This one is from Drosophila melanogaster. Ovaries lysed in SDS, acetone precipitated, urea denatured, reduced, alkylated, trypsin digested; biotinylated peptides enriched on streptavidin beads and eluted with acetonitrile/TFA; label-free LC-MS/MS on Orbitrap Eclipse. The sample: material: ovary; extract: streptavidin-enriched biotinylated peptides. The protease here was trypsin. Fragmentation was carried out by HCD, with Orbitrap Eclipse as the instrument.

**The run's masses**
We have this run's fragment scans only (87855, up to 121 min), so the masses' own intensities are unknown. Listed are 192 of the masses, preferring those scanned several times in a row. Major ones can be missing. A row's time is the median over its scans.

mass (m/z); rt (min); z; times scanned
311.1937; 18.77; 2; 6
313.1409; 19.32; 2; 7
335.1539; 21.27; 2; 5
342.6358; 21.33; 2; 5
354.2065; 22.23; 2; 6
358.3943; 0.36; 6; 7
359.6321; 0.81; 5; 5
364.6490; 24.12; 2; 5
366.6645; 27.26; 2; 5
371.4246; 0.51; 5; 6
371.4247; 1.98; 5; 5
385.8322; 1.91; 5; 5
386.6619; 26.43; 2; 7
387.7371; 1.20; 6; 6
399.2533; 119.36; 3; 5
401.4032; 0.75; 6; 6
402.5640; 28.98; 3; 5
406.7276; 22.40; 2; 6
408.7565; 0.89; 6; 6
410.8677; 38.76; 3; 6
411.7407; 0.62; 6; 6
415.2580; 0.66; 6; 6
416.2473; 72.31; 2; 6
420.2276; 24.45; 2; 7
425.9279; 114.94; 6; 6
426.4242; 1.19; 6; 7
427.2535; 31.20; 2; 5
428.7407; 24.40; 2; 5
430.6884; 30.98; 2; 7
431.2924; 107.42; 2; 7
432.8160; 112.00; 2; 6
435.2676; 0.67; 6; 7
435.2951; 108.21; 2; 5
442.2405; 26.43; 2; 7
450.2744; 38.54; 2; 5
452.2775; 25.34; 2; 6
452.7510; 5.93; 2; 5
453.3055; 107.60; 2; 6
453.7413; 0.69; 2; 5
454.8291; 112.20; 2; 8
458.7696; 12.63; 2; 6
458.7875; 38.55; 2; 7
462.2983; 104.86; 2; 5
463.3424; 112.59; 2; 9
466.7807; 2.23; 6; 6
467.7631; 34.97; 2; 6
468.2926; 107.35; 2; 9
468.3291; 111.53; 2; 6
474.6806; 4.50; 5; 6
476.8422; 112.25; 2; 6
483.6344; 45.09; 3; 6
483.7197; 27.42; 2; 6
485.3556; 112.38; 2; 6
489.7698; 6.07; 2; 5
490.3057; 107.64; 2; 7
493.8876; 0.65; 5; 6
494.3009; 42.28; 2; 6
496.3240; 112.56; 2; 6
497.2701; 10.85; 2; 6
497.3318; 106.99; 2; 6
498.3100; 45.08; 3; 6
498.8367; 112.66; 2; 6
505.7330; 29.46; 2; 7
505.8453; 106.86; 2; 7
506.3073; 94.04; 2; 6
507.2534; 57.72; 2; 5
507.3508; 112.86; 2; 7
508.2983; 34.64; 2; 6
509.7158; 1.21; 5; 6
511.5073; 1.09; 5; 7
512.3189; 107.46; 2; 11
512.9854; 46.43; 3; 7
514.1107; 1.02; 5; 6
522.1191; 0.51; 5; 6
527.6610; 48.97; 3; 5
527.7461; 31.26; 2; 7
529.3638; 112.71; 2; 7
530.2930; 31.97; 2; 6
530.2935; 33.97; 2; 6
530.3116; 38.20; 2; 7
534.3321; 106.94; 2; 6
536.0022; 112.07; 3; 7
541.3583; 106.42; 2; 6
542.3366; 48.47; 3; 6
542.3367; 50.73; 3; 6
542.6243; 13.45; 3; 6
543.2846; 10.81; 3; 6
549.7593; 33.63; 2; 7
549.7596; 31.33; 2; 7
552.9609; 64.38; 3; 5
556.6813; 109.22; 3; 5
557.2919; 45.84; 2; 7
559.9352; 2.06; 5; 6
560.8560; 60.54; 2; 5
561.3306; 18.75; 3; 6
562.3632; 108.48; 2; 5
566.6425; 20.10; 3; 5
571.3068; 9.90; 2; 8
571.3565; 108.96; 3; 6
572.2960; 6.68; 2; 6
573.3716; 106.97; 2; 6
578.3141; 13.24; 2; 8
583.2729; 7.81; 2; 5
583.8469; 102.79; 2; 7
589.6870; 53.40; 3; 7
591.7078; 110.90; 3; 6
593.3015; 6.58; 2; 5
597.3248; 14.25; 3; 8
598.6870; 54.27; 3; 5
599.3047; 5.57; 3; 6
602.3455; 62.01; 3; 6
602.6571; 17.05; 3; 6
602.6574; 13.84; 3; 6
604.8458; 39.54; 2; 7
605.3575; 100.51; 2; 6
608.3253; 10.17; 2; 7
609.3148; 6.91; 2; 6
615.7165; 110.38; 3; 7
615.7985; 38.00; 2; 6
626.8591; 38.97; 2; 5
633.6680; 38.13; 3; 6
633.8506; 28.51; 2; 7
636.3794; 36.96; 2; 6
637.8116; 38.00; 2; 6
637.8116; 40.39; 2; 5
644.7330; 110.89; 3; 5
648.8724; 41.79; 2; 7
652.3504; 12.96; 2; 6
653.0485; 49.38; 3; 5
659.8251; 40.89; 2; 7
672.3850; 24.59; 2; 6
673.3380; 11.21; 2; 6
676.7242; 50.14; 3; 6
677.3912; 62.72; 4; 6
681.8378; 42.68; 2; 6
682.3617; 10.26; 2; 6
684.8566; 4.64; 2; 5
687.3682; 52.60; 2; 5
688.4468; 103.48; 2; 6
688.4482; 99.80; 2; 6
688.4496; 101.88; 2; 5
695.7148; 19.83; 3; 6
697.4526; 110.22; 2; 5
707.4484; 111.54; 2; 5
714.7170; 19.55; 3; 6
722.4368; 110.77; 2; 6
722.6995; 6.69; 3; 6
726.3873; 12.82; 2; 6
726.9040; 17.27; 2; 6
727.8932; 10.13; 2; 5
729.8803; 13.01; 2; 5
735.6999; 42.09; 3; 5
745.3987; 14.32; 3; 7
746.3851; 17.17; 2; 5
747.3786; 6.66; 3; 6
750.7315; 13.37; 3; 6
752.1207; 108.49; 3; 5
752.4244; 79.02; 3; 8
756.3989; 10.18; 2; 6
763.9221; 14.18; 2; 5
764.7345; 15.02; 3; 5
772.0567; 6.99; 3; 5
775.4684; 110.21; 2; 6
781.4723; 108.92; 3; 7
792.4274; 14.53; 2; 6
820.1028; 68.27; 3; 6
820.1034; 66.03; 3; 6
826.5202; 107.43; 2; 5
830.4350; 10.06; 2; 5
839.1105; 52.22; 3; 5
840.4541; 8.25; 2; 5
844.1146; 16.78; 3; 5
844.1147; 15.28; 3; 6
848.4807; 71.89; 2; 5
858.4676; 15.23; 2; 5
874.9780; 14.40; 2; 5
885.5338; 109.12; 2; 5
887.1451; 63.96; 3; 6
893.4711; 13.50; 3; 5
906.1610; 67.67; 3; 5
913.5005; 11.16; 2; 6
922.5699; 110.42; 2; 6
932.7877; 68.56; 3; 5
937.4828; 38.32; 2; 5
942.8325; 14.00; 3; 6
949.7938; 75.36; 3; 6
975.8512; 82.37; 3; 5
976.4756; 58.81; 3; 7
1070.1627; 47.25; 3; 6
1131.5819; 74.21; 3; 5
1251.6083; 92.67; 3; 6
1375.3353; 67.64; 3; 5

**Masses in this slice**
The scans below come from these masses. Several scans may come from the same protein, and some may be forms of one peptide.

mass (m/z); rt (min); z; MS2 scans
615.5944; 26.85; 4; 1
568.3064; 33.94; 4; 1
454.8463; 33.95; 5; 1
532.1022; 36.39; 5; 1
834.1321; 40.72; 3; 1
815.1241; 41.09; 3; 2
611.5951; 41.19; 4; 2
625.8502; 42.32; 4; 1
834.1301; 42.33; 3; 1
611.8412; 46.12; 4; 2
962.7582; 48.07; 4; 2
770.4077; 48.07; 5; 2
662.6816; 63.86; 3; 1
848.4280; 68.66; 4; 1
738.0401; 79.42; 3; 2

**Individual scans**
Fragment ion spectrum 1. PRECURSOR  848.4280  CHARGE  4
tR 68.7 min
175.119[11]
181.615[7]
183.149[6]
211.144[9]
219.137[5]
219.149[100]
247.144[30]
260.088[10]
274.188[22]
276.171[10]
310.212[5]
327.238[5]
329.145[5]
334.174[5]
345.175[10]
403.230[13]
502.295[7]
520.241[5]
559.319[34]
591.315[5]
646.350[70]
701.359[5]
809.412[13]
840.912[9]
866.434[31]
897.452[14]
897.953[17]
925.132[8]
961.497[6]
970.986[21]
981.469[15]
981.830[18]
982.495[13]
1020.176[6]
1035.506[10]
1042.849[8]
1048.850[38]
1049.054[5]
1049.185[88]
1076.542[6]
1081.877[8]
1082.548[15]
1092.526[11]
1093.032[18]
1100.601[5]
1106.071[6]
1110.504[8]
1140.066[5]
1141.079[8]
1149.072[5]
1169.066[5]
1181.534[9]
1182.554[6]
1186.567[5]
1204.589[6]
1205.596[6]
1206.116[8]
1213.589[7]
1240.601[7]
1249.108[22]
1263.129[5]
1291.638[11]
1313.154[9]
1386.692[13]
Peptide: FVSDGIFKAELNEFLTRELAEDGYSGVEVR (confidence 99%)
Protein: Small ribosomal subunit protein uS3 (RpS3, Q06559)
Annotation:
m/z 175.119: y1
m/z 274.188: y2
m/z 403.230: y3
m/z 502.295: y4
m/z 559.319: y5
m/z 646.350: y6
m/z 809.412: y7
m/z 866.434: y8
m/z 981.469: y9
m/z 1110.504: y10
m/z 1181.534: y11
m/z 840.912: y15^2
m/z 897.452: y16^2
m/z 970.986: y17^2
m/z 1035.506: y18^2
m/z 1092.526: y19^2
m/z 1149.072: y20^2
m/z 1213.589: y21^2
m/z 1249.108: y22^2
m/z 1313.154: y23^2
m/z 1386.692: y24^2
m/z 1048.850: y28^3
m/z 1081.877: y29^3
m/z 247.144: b2
m/z 334.174: b3
m/z 1263.129: b22^2
m/z 1291.638: b23^2
m/z 1140.066: y20-18^2
m/z 1204.589: y21-18^2
m/z 1240.601: y22-17^2
m/z 1076.542: b10-18
m/z 897.953: b16-17^2
m/z 219.149: a2
m/z 260.088: internal-SDG
m/z 276.171: internal-FK
m/z 1049.185: y28^3 isotope
m/z 1093.032: y19^2 isotope

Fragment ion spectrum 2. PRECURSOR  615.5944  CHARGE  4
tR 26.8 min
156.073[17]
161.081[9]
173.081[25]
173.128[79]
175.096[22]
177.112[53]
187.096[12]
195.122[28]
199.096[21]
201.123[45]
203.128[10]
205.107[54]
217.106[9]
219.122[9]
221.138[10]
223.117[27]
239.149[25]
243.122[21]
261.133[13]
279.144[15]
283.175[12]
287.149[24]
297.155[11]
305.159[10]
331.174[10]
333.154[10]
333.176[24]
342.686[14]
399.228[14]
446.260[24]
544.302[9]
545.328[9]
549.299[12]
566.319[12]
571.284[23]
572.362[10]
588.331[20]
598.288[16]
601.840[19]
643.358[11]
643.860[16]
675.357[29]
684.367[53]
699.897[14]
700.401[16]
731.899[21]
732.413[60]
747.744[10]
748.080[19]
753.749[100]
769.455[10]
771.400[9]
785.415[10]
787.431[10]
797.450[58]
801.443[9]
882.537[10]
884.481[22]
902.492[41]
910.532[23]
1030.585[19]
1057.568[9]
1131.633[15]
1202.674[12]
Peptide: VTPSRTEIIIM[Oxidation]ATKTQQVLGEK (confidence 99%)
Protein: Small ribosomal subunit protein uS3 (RpS3, Q06559)
Annotation:
m/z 333.176: y3
m/z 446.260: y4
m/z 545.328: y5
m/z 801.443: y7
m/z 902.492: y8
m/z 1030.585: y9
m/z 1131.633: y10
m/z 566.319: y10^2
m/z 1202.674: y11
m/z 601.840: y11^2
m/z 675.357: y12^2
m/z 731.899: y13^2
m/z 753.749: y20^3
m/z 787.431: y21^3
m/z 201.123: b2
m/z 771.400: b7
m/z 884.481: b8
m/z 643.358: y12-64^2
m/z 699.897: y13-64^2
m/z 173.128: a2
m/z 571.284: internal-PSRTE
m/z 684.367: internal-PSRTEI
m/z 643.860: y12-64^2 isotope
m/z 700.401: y13-64^2 isotope

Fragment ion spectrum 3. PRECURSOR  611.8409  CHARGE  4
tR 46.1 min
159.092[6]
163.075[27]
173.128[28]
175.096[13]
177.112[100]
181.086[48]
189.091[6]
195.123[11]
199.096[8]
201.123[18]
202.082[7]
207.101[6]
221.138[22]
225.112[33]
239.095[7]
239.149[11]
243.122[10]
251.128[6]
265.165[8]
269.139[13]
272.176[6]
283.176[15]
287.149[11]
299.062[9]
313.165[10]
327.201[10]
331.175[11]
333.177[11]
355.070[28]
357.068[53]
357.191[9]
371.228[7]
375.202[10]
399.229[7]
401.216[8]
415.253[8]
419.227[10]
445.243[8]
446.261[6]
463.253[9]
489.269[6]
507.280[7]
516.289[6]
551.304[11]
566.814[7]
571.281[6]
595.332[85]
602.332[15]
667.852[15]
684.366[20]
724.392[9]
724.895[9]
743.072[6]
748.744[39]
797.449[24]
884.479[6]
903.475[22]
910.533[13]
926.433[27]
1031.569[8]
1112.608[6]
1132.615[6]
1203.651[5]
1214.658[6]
Peptide: VTPSRTEIIIMATKTQ[Deamidated]QVLGEK (confidence 45%); or VTPSRTEIIIMATKTQQ[Deamidated]VLGEK (confidence 40%)
Localization is not certain.
Protein: Small ribosomal subunit protein uS3 (RpS3, Q06559)
Annotation, assuming the first:
m/z 333.177: y3
m/z 446.261: y4
m/z 903.475: y8
m/z 1031.569: y9
m/z 516.289: y9^2
m/z 1132.615: y10
m/z 566.814: y10^2
m/z 1203.651: y11
m/z 602.332: y11^2
m/z 667.852: y12^2
m/z 724.392: y13^2
m/z 748.744: y20^3
m/z 201.123: b2
m/z 884.479: b8
m/z 507.280: y9-18^2
m/z 313.165: b6-17^2
m/z 173.128: a2
m/z 571.281: internal-PSRTE
m/z 684.366: internal-PSRTEI
m/z 724.895: y13^2 isotope

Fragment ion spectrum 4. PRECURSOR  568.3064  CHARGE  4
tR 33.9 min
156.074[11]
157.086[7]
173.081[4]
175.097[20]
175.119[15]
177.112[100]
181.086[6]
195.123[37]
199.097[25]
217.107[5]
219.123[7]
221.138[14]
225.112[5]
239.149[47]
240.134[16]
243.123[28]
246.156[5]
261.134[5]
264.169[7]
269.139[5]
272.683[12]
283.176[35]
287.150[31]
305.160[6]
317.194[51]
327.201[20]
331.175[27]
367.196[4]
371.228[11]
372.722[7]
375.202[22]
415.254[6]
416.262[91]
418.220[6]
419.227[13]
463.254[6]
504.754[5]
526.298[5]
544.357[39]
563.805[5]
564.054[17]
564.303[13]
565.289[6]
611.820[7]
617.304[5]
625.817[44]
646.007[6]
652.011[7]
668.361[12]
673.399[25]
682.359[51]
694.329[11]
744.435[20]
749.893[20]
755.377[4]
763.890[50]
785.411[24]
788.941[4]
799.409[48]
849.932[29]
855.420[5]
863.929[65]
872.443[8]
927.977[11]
Peptide: RFNFETGRIELYAEKVAAR (confidence 99%)
Protein: Small ribosomal subunit protein uS3 (RpS3, Q06559)
Annotation:
m/z 175.119: y1
m/z 246.156: y2
m/z 317.194: y3
m/z 416.262: y4
m/z 544.357: y5
m/z 272.683: y5^2
m/z 673.399: y6
m/z 744.435: y7
m/z 372.722: y7^2
m/z 788.941: y14^2
m/z 526.298: y14^3
m/z 418.220: b3
m/z 565.289: b4
m/z 694.329: b5
m/z 504.754: b8^2
m/z 625.817: b10^2
m/z 682.359: b11^2
m/z 763.890: b12^2
m/z 799.409: b13^2
m/z 863.929: b14^2
m/z 927.977: b15^2
m/z 652.011: b16^3
m/z 264.169: y5-17^2
m/z 287.150: b2-17
m/z 617.304: b10-17^2
m/z 755.377: b12-17^2
m/z 855.420: b14-17^2
m/z 563.805: prec-18^4
m/z 564.054: prec-17^4
m/z 564.303: prec-17^4 isotope

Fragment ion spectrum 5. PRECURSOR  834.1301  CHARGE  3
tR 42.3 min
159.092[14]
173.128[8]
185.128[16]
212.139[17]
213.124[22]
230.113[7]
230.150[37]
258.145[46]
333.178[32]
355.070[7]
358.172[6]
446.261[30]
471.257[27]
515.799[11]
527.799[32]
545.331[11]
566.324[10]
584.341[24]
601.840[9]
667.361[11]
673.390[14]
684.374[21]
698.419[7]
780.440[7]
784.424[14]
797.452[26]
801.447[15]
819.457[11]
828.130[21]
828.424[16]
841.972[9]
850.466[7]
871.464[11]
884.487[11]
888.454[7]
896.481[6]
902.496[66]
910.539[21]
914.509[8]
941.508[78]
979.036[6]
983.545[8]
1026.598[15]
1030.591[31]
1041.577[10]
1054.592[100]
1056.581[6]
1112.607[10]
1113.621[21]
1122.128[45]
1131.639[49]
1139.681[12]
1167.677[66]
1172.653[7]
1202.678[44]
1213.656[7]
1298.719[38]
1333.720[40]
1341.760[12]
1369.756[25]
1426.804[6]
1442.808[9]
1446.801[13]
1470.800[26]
Against scan 2, this peptide measures about 41.02 Da heavier. Recurring here: that scan's y5, y7, y8, y9, y10, y10^2, y11 and y11^2.
Peptide: [Carbamidomethyl]-VTPSRTEIIIMATKTQQVLGEK (confidence 55%)
Protein: Small ribosomal subunit protein uS3 (RpS3, Q06559), if the peptide is right
Annotation:
m/z 333.178: y3
m/z 446.261: y4
m/z 545.331: y5
m/z 673.390: y6
m/z 801.447: y7
m/z 902.496: y8
m/z 1030.591: y9
m/z 515.799: y9^2
m/z 1131.639: y10
m/z 566.324: y10^2
m/z 1202.678: y11
m/z 601.840: y11^2
m/z 1333.720: y12
m/z 667.361: y12^2
m/z 1446.801: y13
m/z 780.440: y14^2
m/z 1122.128: y20^2
m/z 1172.653: y21^2
m/z 258.145: b2
m/z 828.424: b7
m/z 941.508: b8
m/z 471.257: b8^2
m/z 1054.592: b9
m/z 527.799: b9^2
m/z 1167.677: b10
m/z 584.341: b10^2
m/z 1298.719: b11
m/z 1369.756: b12
m/z 1470.800: b13
m/z 914.509: b16^2
m/z 784.424: y7-17
m/z 884.487: y8-18
m/z 1113.621: y10-18
m/z 230.150: a2
m/z 1026.598: a9
m/z 1139.681: a10
m/z 1341.760: a12
m/z 1442.808: a13
m/z 828.130: prec-18^3
m/z 230.113: internal-TQ
m/z 358.172: internal-TQQ

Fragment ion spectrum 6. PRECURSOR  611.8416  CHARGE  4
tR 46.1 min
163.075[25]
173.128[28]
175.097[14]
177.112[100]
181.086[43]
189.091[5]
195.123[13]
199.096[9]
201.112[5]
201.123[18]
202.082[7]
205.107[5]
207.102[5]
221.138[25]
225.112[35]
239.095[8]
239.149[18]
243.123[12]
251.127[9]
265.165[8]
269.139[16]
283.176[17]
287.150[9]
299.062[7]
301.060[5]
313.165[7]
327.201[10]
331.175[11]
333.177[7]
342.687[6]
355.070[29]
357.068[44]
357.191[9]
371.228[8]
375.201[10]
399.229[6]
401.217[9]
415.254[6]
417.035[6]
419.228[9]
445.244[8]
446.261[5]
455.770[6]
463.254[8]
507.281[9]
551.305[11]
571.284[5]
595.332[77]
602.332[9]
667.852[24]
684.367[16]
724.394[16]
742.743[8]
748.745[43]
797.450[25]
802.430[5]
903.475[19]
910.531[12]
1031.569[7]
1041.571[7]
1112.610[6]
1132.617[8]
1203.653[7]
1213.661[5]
Peptide: VTPSRTEIIIMATKTQ[Deamidated]QVLGEK (confidence 45%); or VTPSRTEIIIMATKTQQ[Deamidated]VLGEK (confidence 40%)
Localization is not certain.
Protein: Small ribosomal subunit protein uS3 (RpS3, Q06559)
Annotation, assuming the first:
m/z 333.177: y3
m/z 446.261: y4
m/z 802.430: y7
m/z 903.475: y8
m/z 1031.569: y9
m/z 1132.617: y10
m/z 1203.653: y11
m/z 602.332: y11^2
m/z 667.852: y12^2
m/z 724.394: y13^2
m/z 748.745: y20^3
m/z 201.123: b2
m/z 507.281: y9-18^2
m/z 313.165: b6-17^2
m/z 173.128: a2
m/z 571.284: internal-PSRTE
m/z 684.367: internal-PSRTEI

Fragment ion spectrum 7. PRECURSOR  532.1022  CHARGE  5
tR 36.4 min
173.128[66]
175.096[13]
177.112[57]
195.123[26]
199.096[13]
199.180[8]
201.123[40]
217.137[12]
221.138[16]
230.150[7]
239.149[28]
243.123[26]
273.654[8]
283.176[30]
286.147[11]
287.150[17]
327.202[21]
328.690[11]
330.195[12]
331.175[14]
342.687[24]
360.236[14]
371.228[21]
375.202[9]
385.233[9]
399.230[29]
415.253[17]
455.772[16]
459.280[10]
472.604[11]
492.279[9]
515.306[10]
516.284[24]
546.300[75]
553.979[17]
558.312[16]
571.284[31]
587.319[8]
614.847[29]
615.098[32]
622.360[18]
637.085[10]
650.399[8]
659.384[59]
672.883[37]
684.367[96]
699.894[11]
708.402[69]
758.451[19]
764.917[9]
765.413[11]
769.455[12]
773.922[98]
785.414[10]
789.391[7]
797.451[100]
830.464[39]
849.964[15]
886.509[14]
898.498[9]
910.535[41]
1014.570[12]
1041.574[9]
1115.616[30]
Compared with scan 2, this peptide measures about 197.13 Da heavier. The peaks in common include scan 2's b2. Moved by the same mass, divided by the ion's charge: scan 2's y12^2 to 773.922 (y14^2 here), y13^2 to 830.464 (y15^2 here).
Peptide: VTPSRTEIIIMATKTQQVLGEKGR (confidence 99%)
Protein: Small ribosomal subunit protein uS3 (RpS3, Q06559)
Annotation:
m/z 360.236: y3
m/z 546.300: y5
m/z 273.654: y5^2
m/z 659.384: y6
m/z 330.195: y6^2
m/z 758.451: y7
m/z 886.509: y8
m/z 1014.570: y9
m/z 1115.616: y10
m/z 558.312: y10^2
m/z 622.360: y11^2
m/z 672.883: y12^2
m/z 708.402: y13^2
m/z 472.604: y13^3
m/z 773.922: y14^2
m/z 516.284: y14^3
m/z 830.464: y15^2
m/z 553.979: y15^3
m/z 201.123: b2
m/z 699.894: y13-17^2
m/z 764.917: y14-18^2
m/z 765.413: y14-17^2
m/z 173.128: a2
m/z 230.150: internal-TK
m/z 571.284: internal-PSRTE
m/z 684.367: internal-PSRTEI

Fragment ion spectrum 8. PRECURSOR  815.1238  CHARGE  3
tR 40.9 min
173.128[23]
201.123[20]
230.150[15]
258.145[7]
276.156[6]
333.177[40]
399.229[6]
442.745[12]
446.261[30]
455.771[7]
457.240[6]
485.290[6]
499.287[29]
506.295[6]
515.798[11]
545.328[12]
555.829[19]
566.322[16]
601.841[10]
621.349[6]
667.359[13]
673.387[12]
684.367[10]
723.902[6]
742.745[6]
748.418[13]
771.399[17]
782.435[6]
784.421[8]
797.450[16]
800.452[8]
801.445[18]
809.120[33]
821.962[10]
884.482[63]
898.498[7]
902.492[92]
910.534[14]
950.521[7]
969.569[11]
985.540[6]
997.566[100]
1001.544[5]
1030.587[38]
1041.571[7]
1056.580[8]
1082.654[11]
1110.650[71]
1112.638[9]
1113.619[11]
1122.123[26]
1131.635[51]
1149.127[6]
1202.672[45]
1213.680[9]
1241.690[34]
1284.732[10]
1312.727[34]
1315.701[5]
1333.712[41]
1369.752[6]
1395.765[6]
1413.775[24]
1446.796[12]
Compared with scan 2, this peptide measures about 16.00 Da lighter. Shared peaks include that scan's y5, y7, y8, y9, y10, y10^2, y11 and y11^2. Shifted by that mass, divided by the ion's charge: that scan's y12^2 to 667.359, y13^2 to 723.902, y20^3 to 748.418.
Peptide: VTPSRTEIIIMATKTQQVLGEK (confidence 99%)
Protein: Small ribosomal subunit protein uS3 (RpS3, Q06559)
Annotation:
m/z 276.156: y2
m/z 333.177: y3
m/z 446.261: y4
m/z 545.328: y5
m/z 673.387: y6
m/z 801.445: y7
m/z 902.492: y8
m/z 1030.587: y9
m/z 515.798: y9^2
m/z 1131.635: y10
m/z 566.322: y10^2
m/z 1202.672: y11
m/z 601.841: y11^2
m/z 1333.712: y12
m/z 667.359: y12^2
m/z 1446.796: y13
m/z 723.902: y13^2
m/z 1122.123: y20^2
m/z 748.418: y20^3
m/z 201.123: b2
m/z 771.399: b7
m/z 884.482: b8
m/z 442.745: b8^2
m/z 997.566: b9
m/z 499.287: b9^2
m/z 1110.650: b10
m/z 555.829: b10^2
m/z 1241.690: b11
m/z 621.349: b11^2
m/z 1312.727: b12
m/z 1413.775: b13
m/z 821.962: b15^2
m/z 1149.127: b21^2
m/z 258.145: y2-18
m/z 784.421: y7-17
m/z 1113.619: y10-18
m/z 1315.701: y12-18
m/z 1395.765: b13-18
m/z 173.128: a2
m/z 969.569: a9
m/z 1082.654: a10
m/z 1284.732: a12
m/z 809.120: prec-18^3
m/z 230.150: internal-TK
m/z 457.240: internal-TQQV
m/z 684.367: internal-PSRTEI

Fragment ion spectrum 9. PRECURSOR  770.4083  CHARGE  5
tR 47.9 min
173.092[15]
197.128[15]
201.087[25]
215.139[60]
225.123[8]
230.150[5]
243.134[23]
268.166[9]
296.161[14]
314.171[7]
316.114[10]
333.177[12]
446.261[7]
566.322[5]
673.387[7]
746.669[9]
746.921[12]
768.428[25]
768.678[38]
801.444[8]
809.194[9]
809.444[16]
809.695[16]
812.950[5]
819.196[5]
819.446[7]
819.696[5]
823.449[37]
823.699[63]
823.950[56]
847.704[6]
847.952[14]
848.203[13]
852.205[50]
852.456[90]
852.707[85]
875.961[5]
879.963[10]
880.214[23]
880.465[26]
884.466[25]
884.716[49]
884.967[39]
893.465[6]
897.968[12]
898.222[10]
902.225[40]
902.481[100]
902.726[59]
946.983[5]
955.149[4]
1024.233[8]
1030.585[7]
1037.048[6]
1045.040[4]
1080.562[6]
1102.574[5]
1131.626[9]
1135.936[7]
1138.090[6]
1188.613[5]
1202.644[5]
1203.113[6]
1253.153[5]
Compared with scan 8, the neutral mass is about 1404.66 Da heavier. Shared peaks include scan 8's y3, y4, y6, y7, y9, y10 and y10^2.
Peptide: ELAEDGYSGVEVRVTPSRTEIIIMATKTQQVLGEK (confidence 90%)
Protein: Small ribosomal subunit protein uS3 (RpS3, Q06559)
Annotation:
m/z 333.177: y3
m/z 446.261: y4
m/z 673.387: y6
m/z 801.444: y7
m/z 1030.585: y9
m/z 1131.626: y10
m/z 566.322: y10^2
m/z 1024.233: y28^3
m/z 1135.936: y31^3
m/z 243.134: b2
m/z 314.171: b3
m/z 225.123: b2-18
m/z 296.161: b3-18
m/z 215.139: a2
m/z 316.114: internal-AED

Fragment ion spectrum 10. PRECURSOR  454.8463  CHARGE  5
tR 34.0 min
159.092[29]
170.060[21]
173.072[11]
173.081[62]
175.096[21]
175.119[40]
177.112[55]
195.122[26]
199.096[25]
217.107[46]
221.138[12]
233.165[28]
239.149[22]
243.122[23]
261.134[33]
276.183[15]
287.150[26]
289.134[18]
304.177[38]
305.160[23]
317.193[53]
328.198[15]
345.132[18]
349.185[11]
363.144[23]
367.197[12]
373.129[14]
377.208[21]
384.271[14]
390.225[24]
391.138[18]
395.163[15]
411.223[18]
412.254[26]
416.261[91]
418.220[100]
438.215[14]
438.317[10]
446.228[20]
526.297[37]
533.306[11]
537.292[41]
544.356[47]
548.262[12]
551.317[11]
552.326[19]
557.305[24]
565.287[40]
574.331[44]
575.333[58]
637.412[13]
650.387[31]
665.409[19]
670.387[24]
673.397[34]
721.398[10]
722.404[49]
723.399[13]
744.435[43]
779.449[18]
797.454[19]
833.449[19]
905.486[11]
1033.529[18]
The same neutral mass as scan 4, in a different charge state and at about the same time. Shared peaks include that scan's b4, y1, y3, y4, y5, y6, y7 and y14^3.
Peptide: RFNFETGRIELYAEKVAAR (confidence 99%)
Protein: Small ribosomal subunit protein uS3 (RpS3, Q06559)
Annotation:
m/z 175.119: y1
m/z 317.193: y3
m/z 416.261: y4
m/z 544.356: y5
m/z 673.397: y6
m/z 744.435: y7
m/z 526.297: y14^3
m/z 304.177: b2
m/z 418.220: b3
m/z 565.287: b4
m/z 328.198: y6-18^2
m/z 287.150: b2-17
m/z 548.262: b4-17
m/z 276.183: a2
m/z 390.225: a3
m/z 537.292: a4

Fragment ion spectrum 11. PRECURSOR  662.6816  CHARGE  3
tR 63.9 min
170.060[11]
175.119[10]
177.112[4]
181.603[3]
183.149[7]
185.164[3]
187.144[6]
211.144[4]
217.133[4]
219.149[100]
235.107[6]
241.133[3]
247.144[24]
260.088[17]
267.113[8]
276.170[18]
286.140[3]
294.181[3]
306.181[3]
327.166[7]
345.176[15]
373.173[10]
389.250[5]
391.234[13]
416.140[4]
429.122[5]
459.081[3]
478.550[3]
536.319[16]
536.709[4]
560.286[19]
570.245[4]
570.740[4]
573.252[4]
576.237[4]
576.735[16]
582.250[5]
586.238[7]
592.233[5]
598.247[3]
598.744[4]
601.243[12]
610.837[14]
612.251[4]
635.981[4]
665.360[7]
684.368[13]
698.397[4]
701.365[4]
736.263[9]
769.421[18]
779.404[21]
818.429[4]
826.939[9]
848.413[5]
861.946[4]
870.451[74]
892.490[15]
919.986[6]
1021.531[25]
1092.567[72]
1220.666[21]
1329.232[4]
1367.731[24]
Compared with scan 1, this peptide measures about 1404.66 Da lighter. Shared peaks include that scan's b2 and y1. Shifted by that mass, divided by the ion's charge: that scan's y23^2 to 610.837 (y10^2 here), y24^2 to 684.368 (y11^2 here).
Peptide: FVSDGIFKAELNEFLTR (confidence 99%)
Protein: Small ribosomal subunit protein uS3 (RpS3, Q06559)
Annotation:
m/z 175.119: y1
m/z 389.250: y3
m/z 536.319: y4
m/z 665.360: y5
m/z 779.404: y6
m/z 892.490: y7
m/z 1021.531: y8
m/z 1092.567: y9
m/z 1220.666: y10
m/z 610.837: y10^2
m/z 1367.731: y11
m/z 684.368: y11^2
m/z 769.421: y13^2
m/z 826.939: y14^2
m/z 870.451: y15^2
m/z 919.986: y16^2
m/z 247.144: b2
m/z 818.429: y14-17^2
m/z 861.946: y15-17^2
m/z 219.149: a2
m/z 306.181: a3
m/z 260.088: internal-SDG
m/z 276.170: internal-FK
m/z 286.140: internal-DGI
m/z 373.173: internal-SDGI

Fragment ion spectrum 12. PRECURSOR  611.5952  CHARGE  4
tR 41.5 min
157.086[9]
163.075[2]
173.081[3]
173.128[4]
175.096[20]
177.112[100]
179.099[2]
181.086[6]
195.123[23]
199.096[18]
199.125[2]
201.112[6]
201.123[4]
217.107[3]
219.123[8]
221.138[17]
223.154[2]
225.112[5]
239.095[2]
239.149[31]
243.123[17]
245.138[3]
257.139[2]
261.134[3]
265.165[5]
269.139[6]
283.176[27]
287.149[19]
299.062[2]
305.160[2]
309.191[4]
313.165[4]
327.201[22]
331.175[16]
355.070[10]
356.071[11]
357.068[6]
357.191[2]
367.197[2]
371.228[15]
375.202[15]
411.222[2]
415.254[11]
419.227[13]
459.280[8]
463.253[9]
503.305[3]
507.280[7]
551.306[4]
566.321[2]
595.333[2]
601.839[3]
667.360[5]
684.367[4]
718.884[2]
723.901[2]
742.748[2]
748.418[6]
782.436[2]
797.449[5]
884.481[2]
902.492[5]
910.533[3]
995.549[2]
The same neutral mass as scan 8, at another charge. The peaks in common include scan 8's b2, b8, y8, y10^2, y11^2, y12^2, y13^2 and y20^3.
Peptide: VTPSRTEIIIMATKTQQVLGEK (confidence 90%)
Protein: Small ribosomal subunit protein uS3 (RpS3, Q06559)
Annotation:
m/z 902.492: y8
m/z 566.321: y10^2
m/z 601.839: y11^2
m/z 667.360: y12^2
m/z 723.901: y13^2
m/z 748.418: y20^3
m/z 201.123: b2
m/z 884.481: b8
m/z 507.280: y9-17^2
m/z 367.197: b4-18
m/z 313.165: b6-17^2
m/z 173.128: a2

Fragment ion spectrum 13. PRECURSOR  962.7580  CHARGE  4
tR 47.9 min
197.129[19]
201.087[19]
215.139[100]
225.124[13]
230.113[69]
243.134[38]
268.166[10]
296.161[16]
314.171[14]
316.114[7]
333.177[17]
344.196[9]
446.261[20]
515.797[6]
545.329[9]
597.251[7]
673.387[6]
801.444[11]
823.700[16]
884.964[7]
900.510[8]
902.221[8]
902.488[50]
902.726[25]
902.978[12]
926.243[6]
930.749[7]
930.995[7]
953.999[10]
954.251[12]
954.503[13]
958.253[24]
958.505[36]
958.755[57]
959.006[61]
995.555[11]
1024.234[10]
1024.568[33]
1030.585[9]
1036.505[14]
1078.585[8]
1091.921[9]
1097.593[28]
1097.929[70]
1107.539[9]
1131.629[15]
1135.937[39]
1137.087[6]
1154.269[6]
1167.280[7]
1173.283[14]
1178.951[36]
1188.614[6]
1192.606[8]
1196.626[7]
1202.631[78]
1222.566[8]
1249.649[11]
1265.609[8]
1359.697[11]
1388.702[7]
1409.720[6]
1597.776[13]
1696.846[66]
The same neutral mass as scan 9, in a different charge state and at about the same time. Recurring here: that scan's y3, y4, y6, y7, y9, y10, y28^3 and y31^3.
Peptide: ELAEDGYSGVEVRVTPSRTEIIIMATKTQQVLGEK (confidence 90%)
Protein: Small ribosomal subunit protein uS3 (RpS3, Q06559)
Annotation:
m/z 333.177: y3
m/z 446.261: y4
m/z 545.329: y5
m/z 673.387: y6
m/z 801.444: y7
m/z 902.488: y8
m/z 1030.585: y9
m/z 515.797: y9^2
m/z 344.196: y9^3
m/z 1131.629: y10
m/z 1024.234: y28^3
m/z 1078.585: y29^3
m/z 1097.593: y30^3
m/z 1135.937: y31^3
m/z 1178.951: y32^3
m/z 1202.631: y33^3
m/z 902.221: y33^4
m/z 243.134: b2
m/z 314.171: b3
m/z 1409.720: b26^2
m/z 225.124: b2-18
m/z 296.161: b3-18
m/z 597.251: b6-18
m/z 1192.606: b22-18^2
m/z 1249.649: b23-17^2
m/z 215.139: a2
m/z 958.253: prec-18^4
m/z 958.505: prec-17^4
m/z 201.087: internal-AE
m/z 230.113: internal-TQ
m/z 316.114: internal-AED
m/z 958.755: prec-17^4 isotope
m/z 959.006: prec-17^4 2nd isotope
m/z 1024.568: y28^3 isotope
m/z 1097.929: y30^3 isotope

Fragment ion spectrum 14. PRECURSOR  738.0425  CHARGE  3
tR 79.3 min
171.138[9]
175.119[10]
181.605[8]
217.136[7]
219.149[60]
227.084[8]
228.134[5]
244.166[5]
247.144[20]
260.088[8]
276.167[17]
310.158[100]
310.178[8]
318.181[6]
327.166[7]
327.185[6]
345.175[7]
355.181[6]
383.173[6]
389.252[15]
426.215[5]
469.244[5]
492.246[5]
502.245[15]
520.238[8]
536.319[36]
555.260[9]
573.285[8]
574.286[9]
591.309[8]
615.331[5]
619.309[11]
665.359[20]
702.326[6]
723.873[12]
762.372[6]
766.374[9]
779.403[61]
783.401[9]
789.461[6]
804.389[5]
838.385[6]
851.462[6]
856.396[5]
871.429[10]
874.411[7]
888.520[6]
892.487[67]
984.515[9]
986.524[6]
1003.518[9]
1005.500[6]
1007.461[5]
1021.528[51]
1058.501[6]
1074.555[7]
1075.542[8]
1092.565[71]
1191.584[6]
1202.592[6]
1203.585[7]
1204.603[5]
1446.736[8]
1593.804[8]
Relative to scan 11, this peptide measures about 226.08 Da heavier. Recurring here: that scan's y1, y3, y4, y5, y6, y7, y8 and y9. Shifted by that mass, divided by the ion's charge: that scan's y10 to 1446.736, y10^2 to 723.873, y11 to 1593.804.
Peptide: FVSDGIFK[Biotin]AELNEFLTR (confidence 90%)
Protein: Small ribosomal subunit protein uS3 (RpS3, Q06559)
Annotation:
m/z 175.119: y1
m/z 276.167: y2
m/z 389.252: y3
m/z 536.319: y4
m/z 665.359: y5
m/z 779.403: y6
m/z 892.487: y7
m/z 1021.528: y8
m/z 1092.565: y9
m/z 1446.736: y10
m/z 723.873: y10^2
m/z 1593.804: y11
m/z 247.144: b2
m/z 619.309: b6
m/z 766.374: b7
m/z 1191.584: b9
m/z 762.372: y6-17
m/z 1003.518: y8-18
m/z 1074.555: y9-18
m/z 1075.542: y9-17
m/z 219.149: a2
m/z 591.309: a6
m/z 228.134: internal-LN
m/z 260.088: internal-SDG
m/z 318.181: internal-GIF
m/z 426.215: internal-K[Biotin]A
m/z 502.245: internal-FK[Biotin]
m/z 555.260: internal-K[Biotin]AE
m/z 573.285: internal-FK[Biotin]A
m/z 615.331: internal-IFK[Biotin]
m/z 702.326: internal-FK[Biotin]AE

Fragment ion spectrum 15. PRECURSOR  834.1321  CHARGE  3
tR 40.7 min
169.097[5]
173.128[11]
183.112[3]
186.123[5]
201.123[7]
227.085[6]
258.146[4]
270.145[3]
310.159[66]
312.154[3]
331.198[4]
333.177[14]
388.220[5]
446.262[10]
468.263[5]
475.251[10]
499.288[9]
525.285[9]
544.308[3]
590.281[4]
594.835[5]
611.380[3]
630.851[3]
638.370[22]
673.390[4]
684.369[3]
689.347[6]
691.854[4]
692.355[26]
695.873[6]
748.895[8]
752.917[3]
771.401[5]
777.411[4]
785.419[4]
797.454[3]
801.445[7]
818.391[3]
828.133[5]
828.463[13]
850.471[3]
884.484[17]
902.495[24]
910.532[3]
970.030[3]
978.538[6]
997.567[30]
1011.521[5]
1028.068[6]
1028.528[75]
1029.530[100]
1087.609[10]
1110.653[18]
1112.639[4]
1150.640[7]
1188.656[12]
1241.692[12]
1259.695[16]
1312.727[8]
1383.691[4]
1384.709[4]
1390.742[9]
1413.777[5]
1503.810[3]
Compared with scan 12, this peptide measures about 57.02 Da heavier. Recurring here: that scan's b2, b8 and y8. Shifted by that mass, divided by the ion's charge: that scan's y10^2 to 594.835, y12^2 to 695.873.
Peptide: VTPSRTEIIIMATK[Carbamidomethyl]TQQVLGEK (confidence 90%)
Protein: Small ribosomal subunit protein uS3 (RpS3, Q06559)
Annotation:
m/z 333.177: y3
m/z 446.262: y4
m/z 673.390: y6
m/z 801.445: y7
m/z 902.495: y8
m/z 1087.609: y9
m/z 544.308: y9^2
m/z 1188.656: y10
m/z 594.835: y10^2
m/z 1259.695: y11
m/z 1390.742: y12
m/z 695.873: y12^2
m/z 1503.810: y13
m/z 1150.640: y20^2
m/z 201.123: b2
m/z 771.401: b7
m/z 884.484: b8
m/z 997.567: b9
m/z 499.288: b9^2
m/z 1110.653: b10
m/z 1241.692: b11
m/z 1312.727: b12
m/z 1413.777: b13
m/z 850.471: b15^2
m/z 978.538: b17^2
m/z 1028.068: b18^2
m/z 258.146: y2-18
m/z 183.112: b2-18
m/z 970.030: b17-17^2
m/z 173.128: a2
m/z 828.133: prec-18^3
m/z 828.463: prec-17^3
m/z 388.220: internal-TK[Carbamidomethyl]T
m/z 684.369: internal-PSRTEI

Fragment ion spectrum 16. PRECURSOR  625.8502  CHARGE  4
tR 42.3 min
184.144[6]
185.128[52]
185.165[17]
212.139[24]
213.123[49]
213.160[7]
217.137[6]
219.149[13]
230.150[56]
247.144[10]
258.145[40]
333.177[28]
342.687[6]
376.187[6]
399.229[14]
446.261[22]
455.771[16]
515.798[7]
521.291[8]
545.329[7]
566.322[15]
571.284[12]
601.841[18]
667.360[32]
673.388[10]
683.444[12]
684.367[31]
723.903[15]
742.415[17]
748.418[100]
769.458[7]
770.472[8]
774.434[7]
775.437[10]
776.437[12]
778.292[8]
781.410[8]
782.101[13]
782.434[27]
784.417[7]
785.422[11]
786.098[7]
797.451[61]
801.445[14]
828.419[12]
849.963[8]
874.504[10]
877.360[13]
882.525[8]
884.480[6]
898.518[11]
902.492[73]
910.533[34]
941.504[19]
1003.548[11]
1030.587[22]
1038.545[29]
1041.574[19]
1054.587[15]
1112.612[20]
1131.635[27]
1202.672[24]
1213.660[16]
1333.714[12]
The same neutral mass as scan 15, at another charge, but 2 min later. A modification may sit on another residue here, which would move the fragments between the two sites. Recurring here: that scan's y3, y4, y6, y7 and y8.
Peptide: [Carbamidomethyl]-VTPSRTEIIIMATKTQQVLGEK (confidence 55%)
Protein: Small ribosomal subunit protein uS3 (RpS3, Q06559), if the peptide is right
Annotation:
m/z 333.177: y3
m/z 446.261: y4
m/z 545.329: y5
m/z 673.388: y6
m/z 801.445: y7
m/z 902.492: y8
m/z 1030.587: y9
m/z 515.798: y9^2
m/z 1131.635: y10
m/z 566.322: y10^2
m/z 1202.672: y11
m/z 601.841: y11^2
m/z 1333.714: y12
m/z 667.360: y12^2
m/z 723.903: y13^2
m/z 748.418: y20^3
m/z 782.101: y21^3
m/z 258.145: b2
m/z 828.419: b7
m/z 941.504: b8
m/z 1054.587: b9
m/z 742.415: b20^3
m/z 785.422: b21^3
m/z 784.417: y7-17
m/z 884.480: y8-18
m/z 230.150: a2
m/z 185.165: internal-VL-28
m/z 213.160: internal-VL
m/z 571.284: internal-PSRTE
m/z 684.367: internal-PSRTEI
m/z 782.434: y21^3 isotope

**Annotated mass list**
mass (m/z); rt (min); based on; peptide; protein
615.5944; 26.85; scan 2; VTPSRTEIIIM[Oxidation]ATKTQQVLGEK; RpS3
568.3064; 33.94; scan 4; RFNFETGRIELYAEKVAAR; RpS3
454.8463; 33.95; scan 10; RFNFETGRIELYAEKVAAR; RpS3
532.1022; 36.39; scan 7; VTPSRTEIIIMATKTQQVLGEKGR; RpS3
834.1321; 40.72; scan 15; VTPSRTEIIIMATK[Carbamidomethyl]TQQVLGEK; RpS3
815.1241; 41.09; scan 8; VTPSRTEIIIMATKTQQVLGEK; RpS3
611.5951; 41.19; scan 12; VTPSRTEIIIMATKTQQVLGEK; RpS3
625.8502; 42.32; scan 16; [Carbamidomethyl]-VTPSRTEIIIMATKTQQVLGEK (uncertain); RpS3, if the peptide is right
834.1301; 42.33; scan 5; [Carbamidomethyl]-VTPSRTEIIIMATKTQQVLGEK (uncertain); RpS3, if the peptide is right
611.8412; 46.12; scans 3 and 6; VTPSRTEIIIMATKTQ[Deamidated]QVLGEK (site uncertain); RpS3
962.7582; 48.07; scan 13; ELAEDGYSGVEVRVTPSRTEIIIMATKTQQVLGEK; RpS3
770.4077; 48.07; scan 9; ELAEDGYSGVEVRVTPSRTEIIIMATKTQQVLGEK; RpS3
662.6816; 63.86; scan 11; FVSDGIFKAELNEFLTR; RpS3
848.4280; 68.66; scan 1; FVSDGIFKAELNEFLTRELAEDGYSGVEVR; RpS3
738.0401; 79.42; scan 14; FVSDGIFK[Biotin]AELNEFLTR; RpS3

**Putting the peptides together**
- Scans 1, 2, 3, 4, 6, 7, 8, 9, 10, 11, 12, 13, 14 and 15: 6 peptides of Small ribosomal subunit protein uS3 (RpS3, Q06559). These scans cover residues 13-66 and 78-96 of its 246 residues. Scans 5 and 16 may belong here too.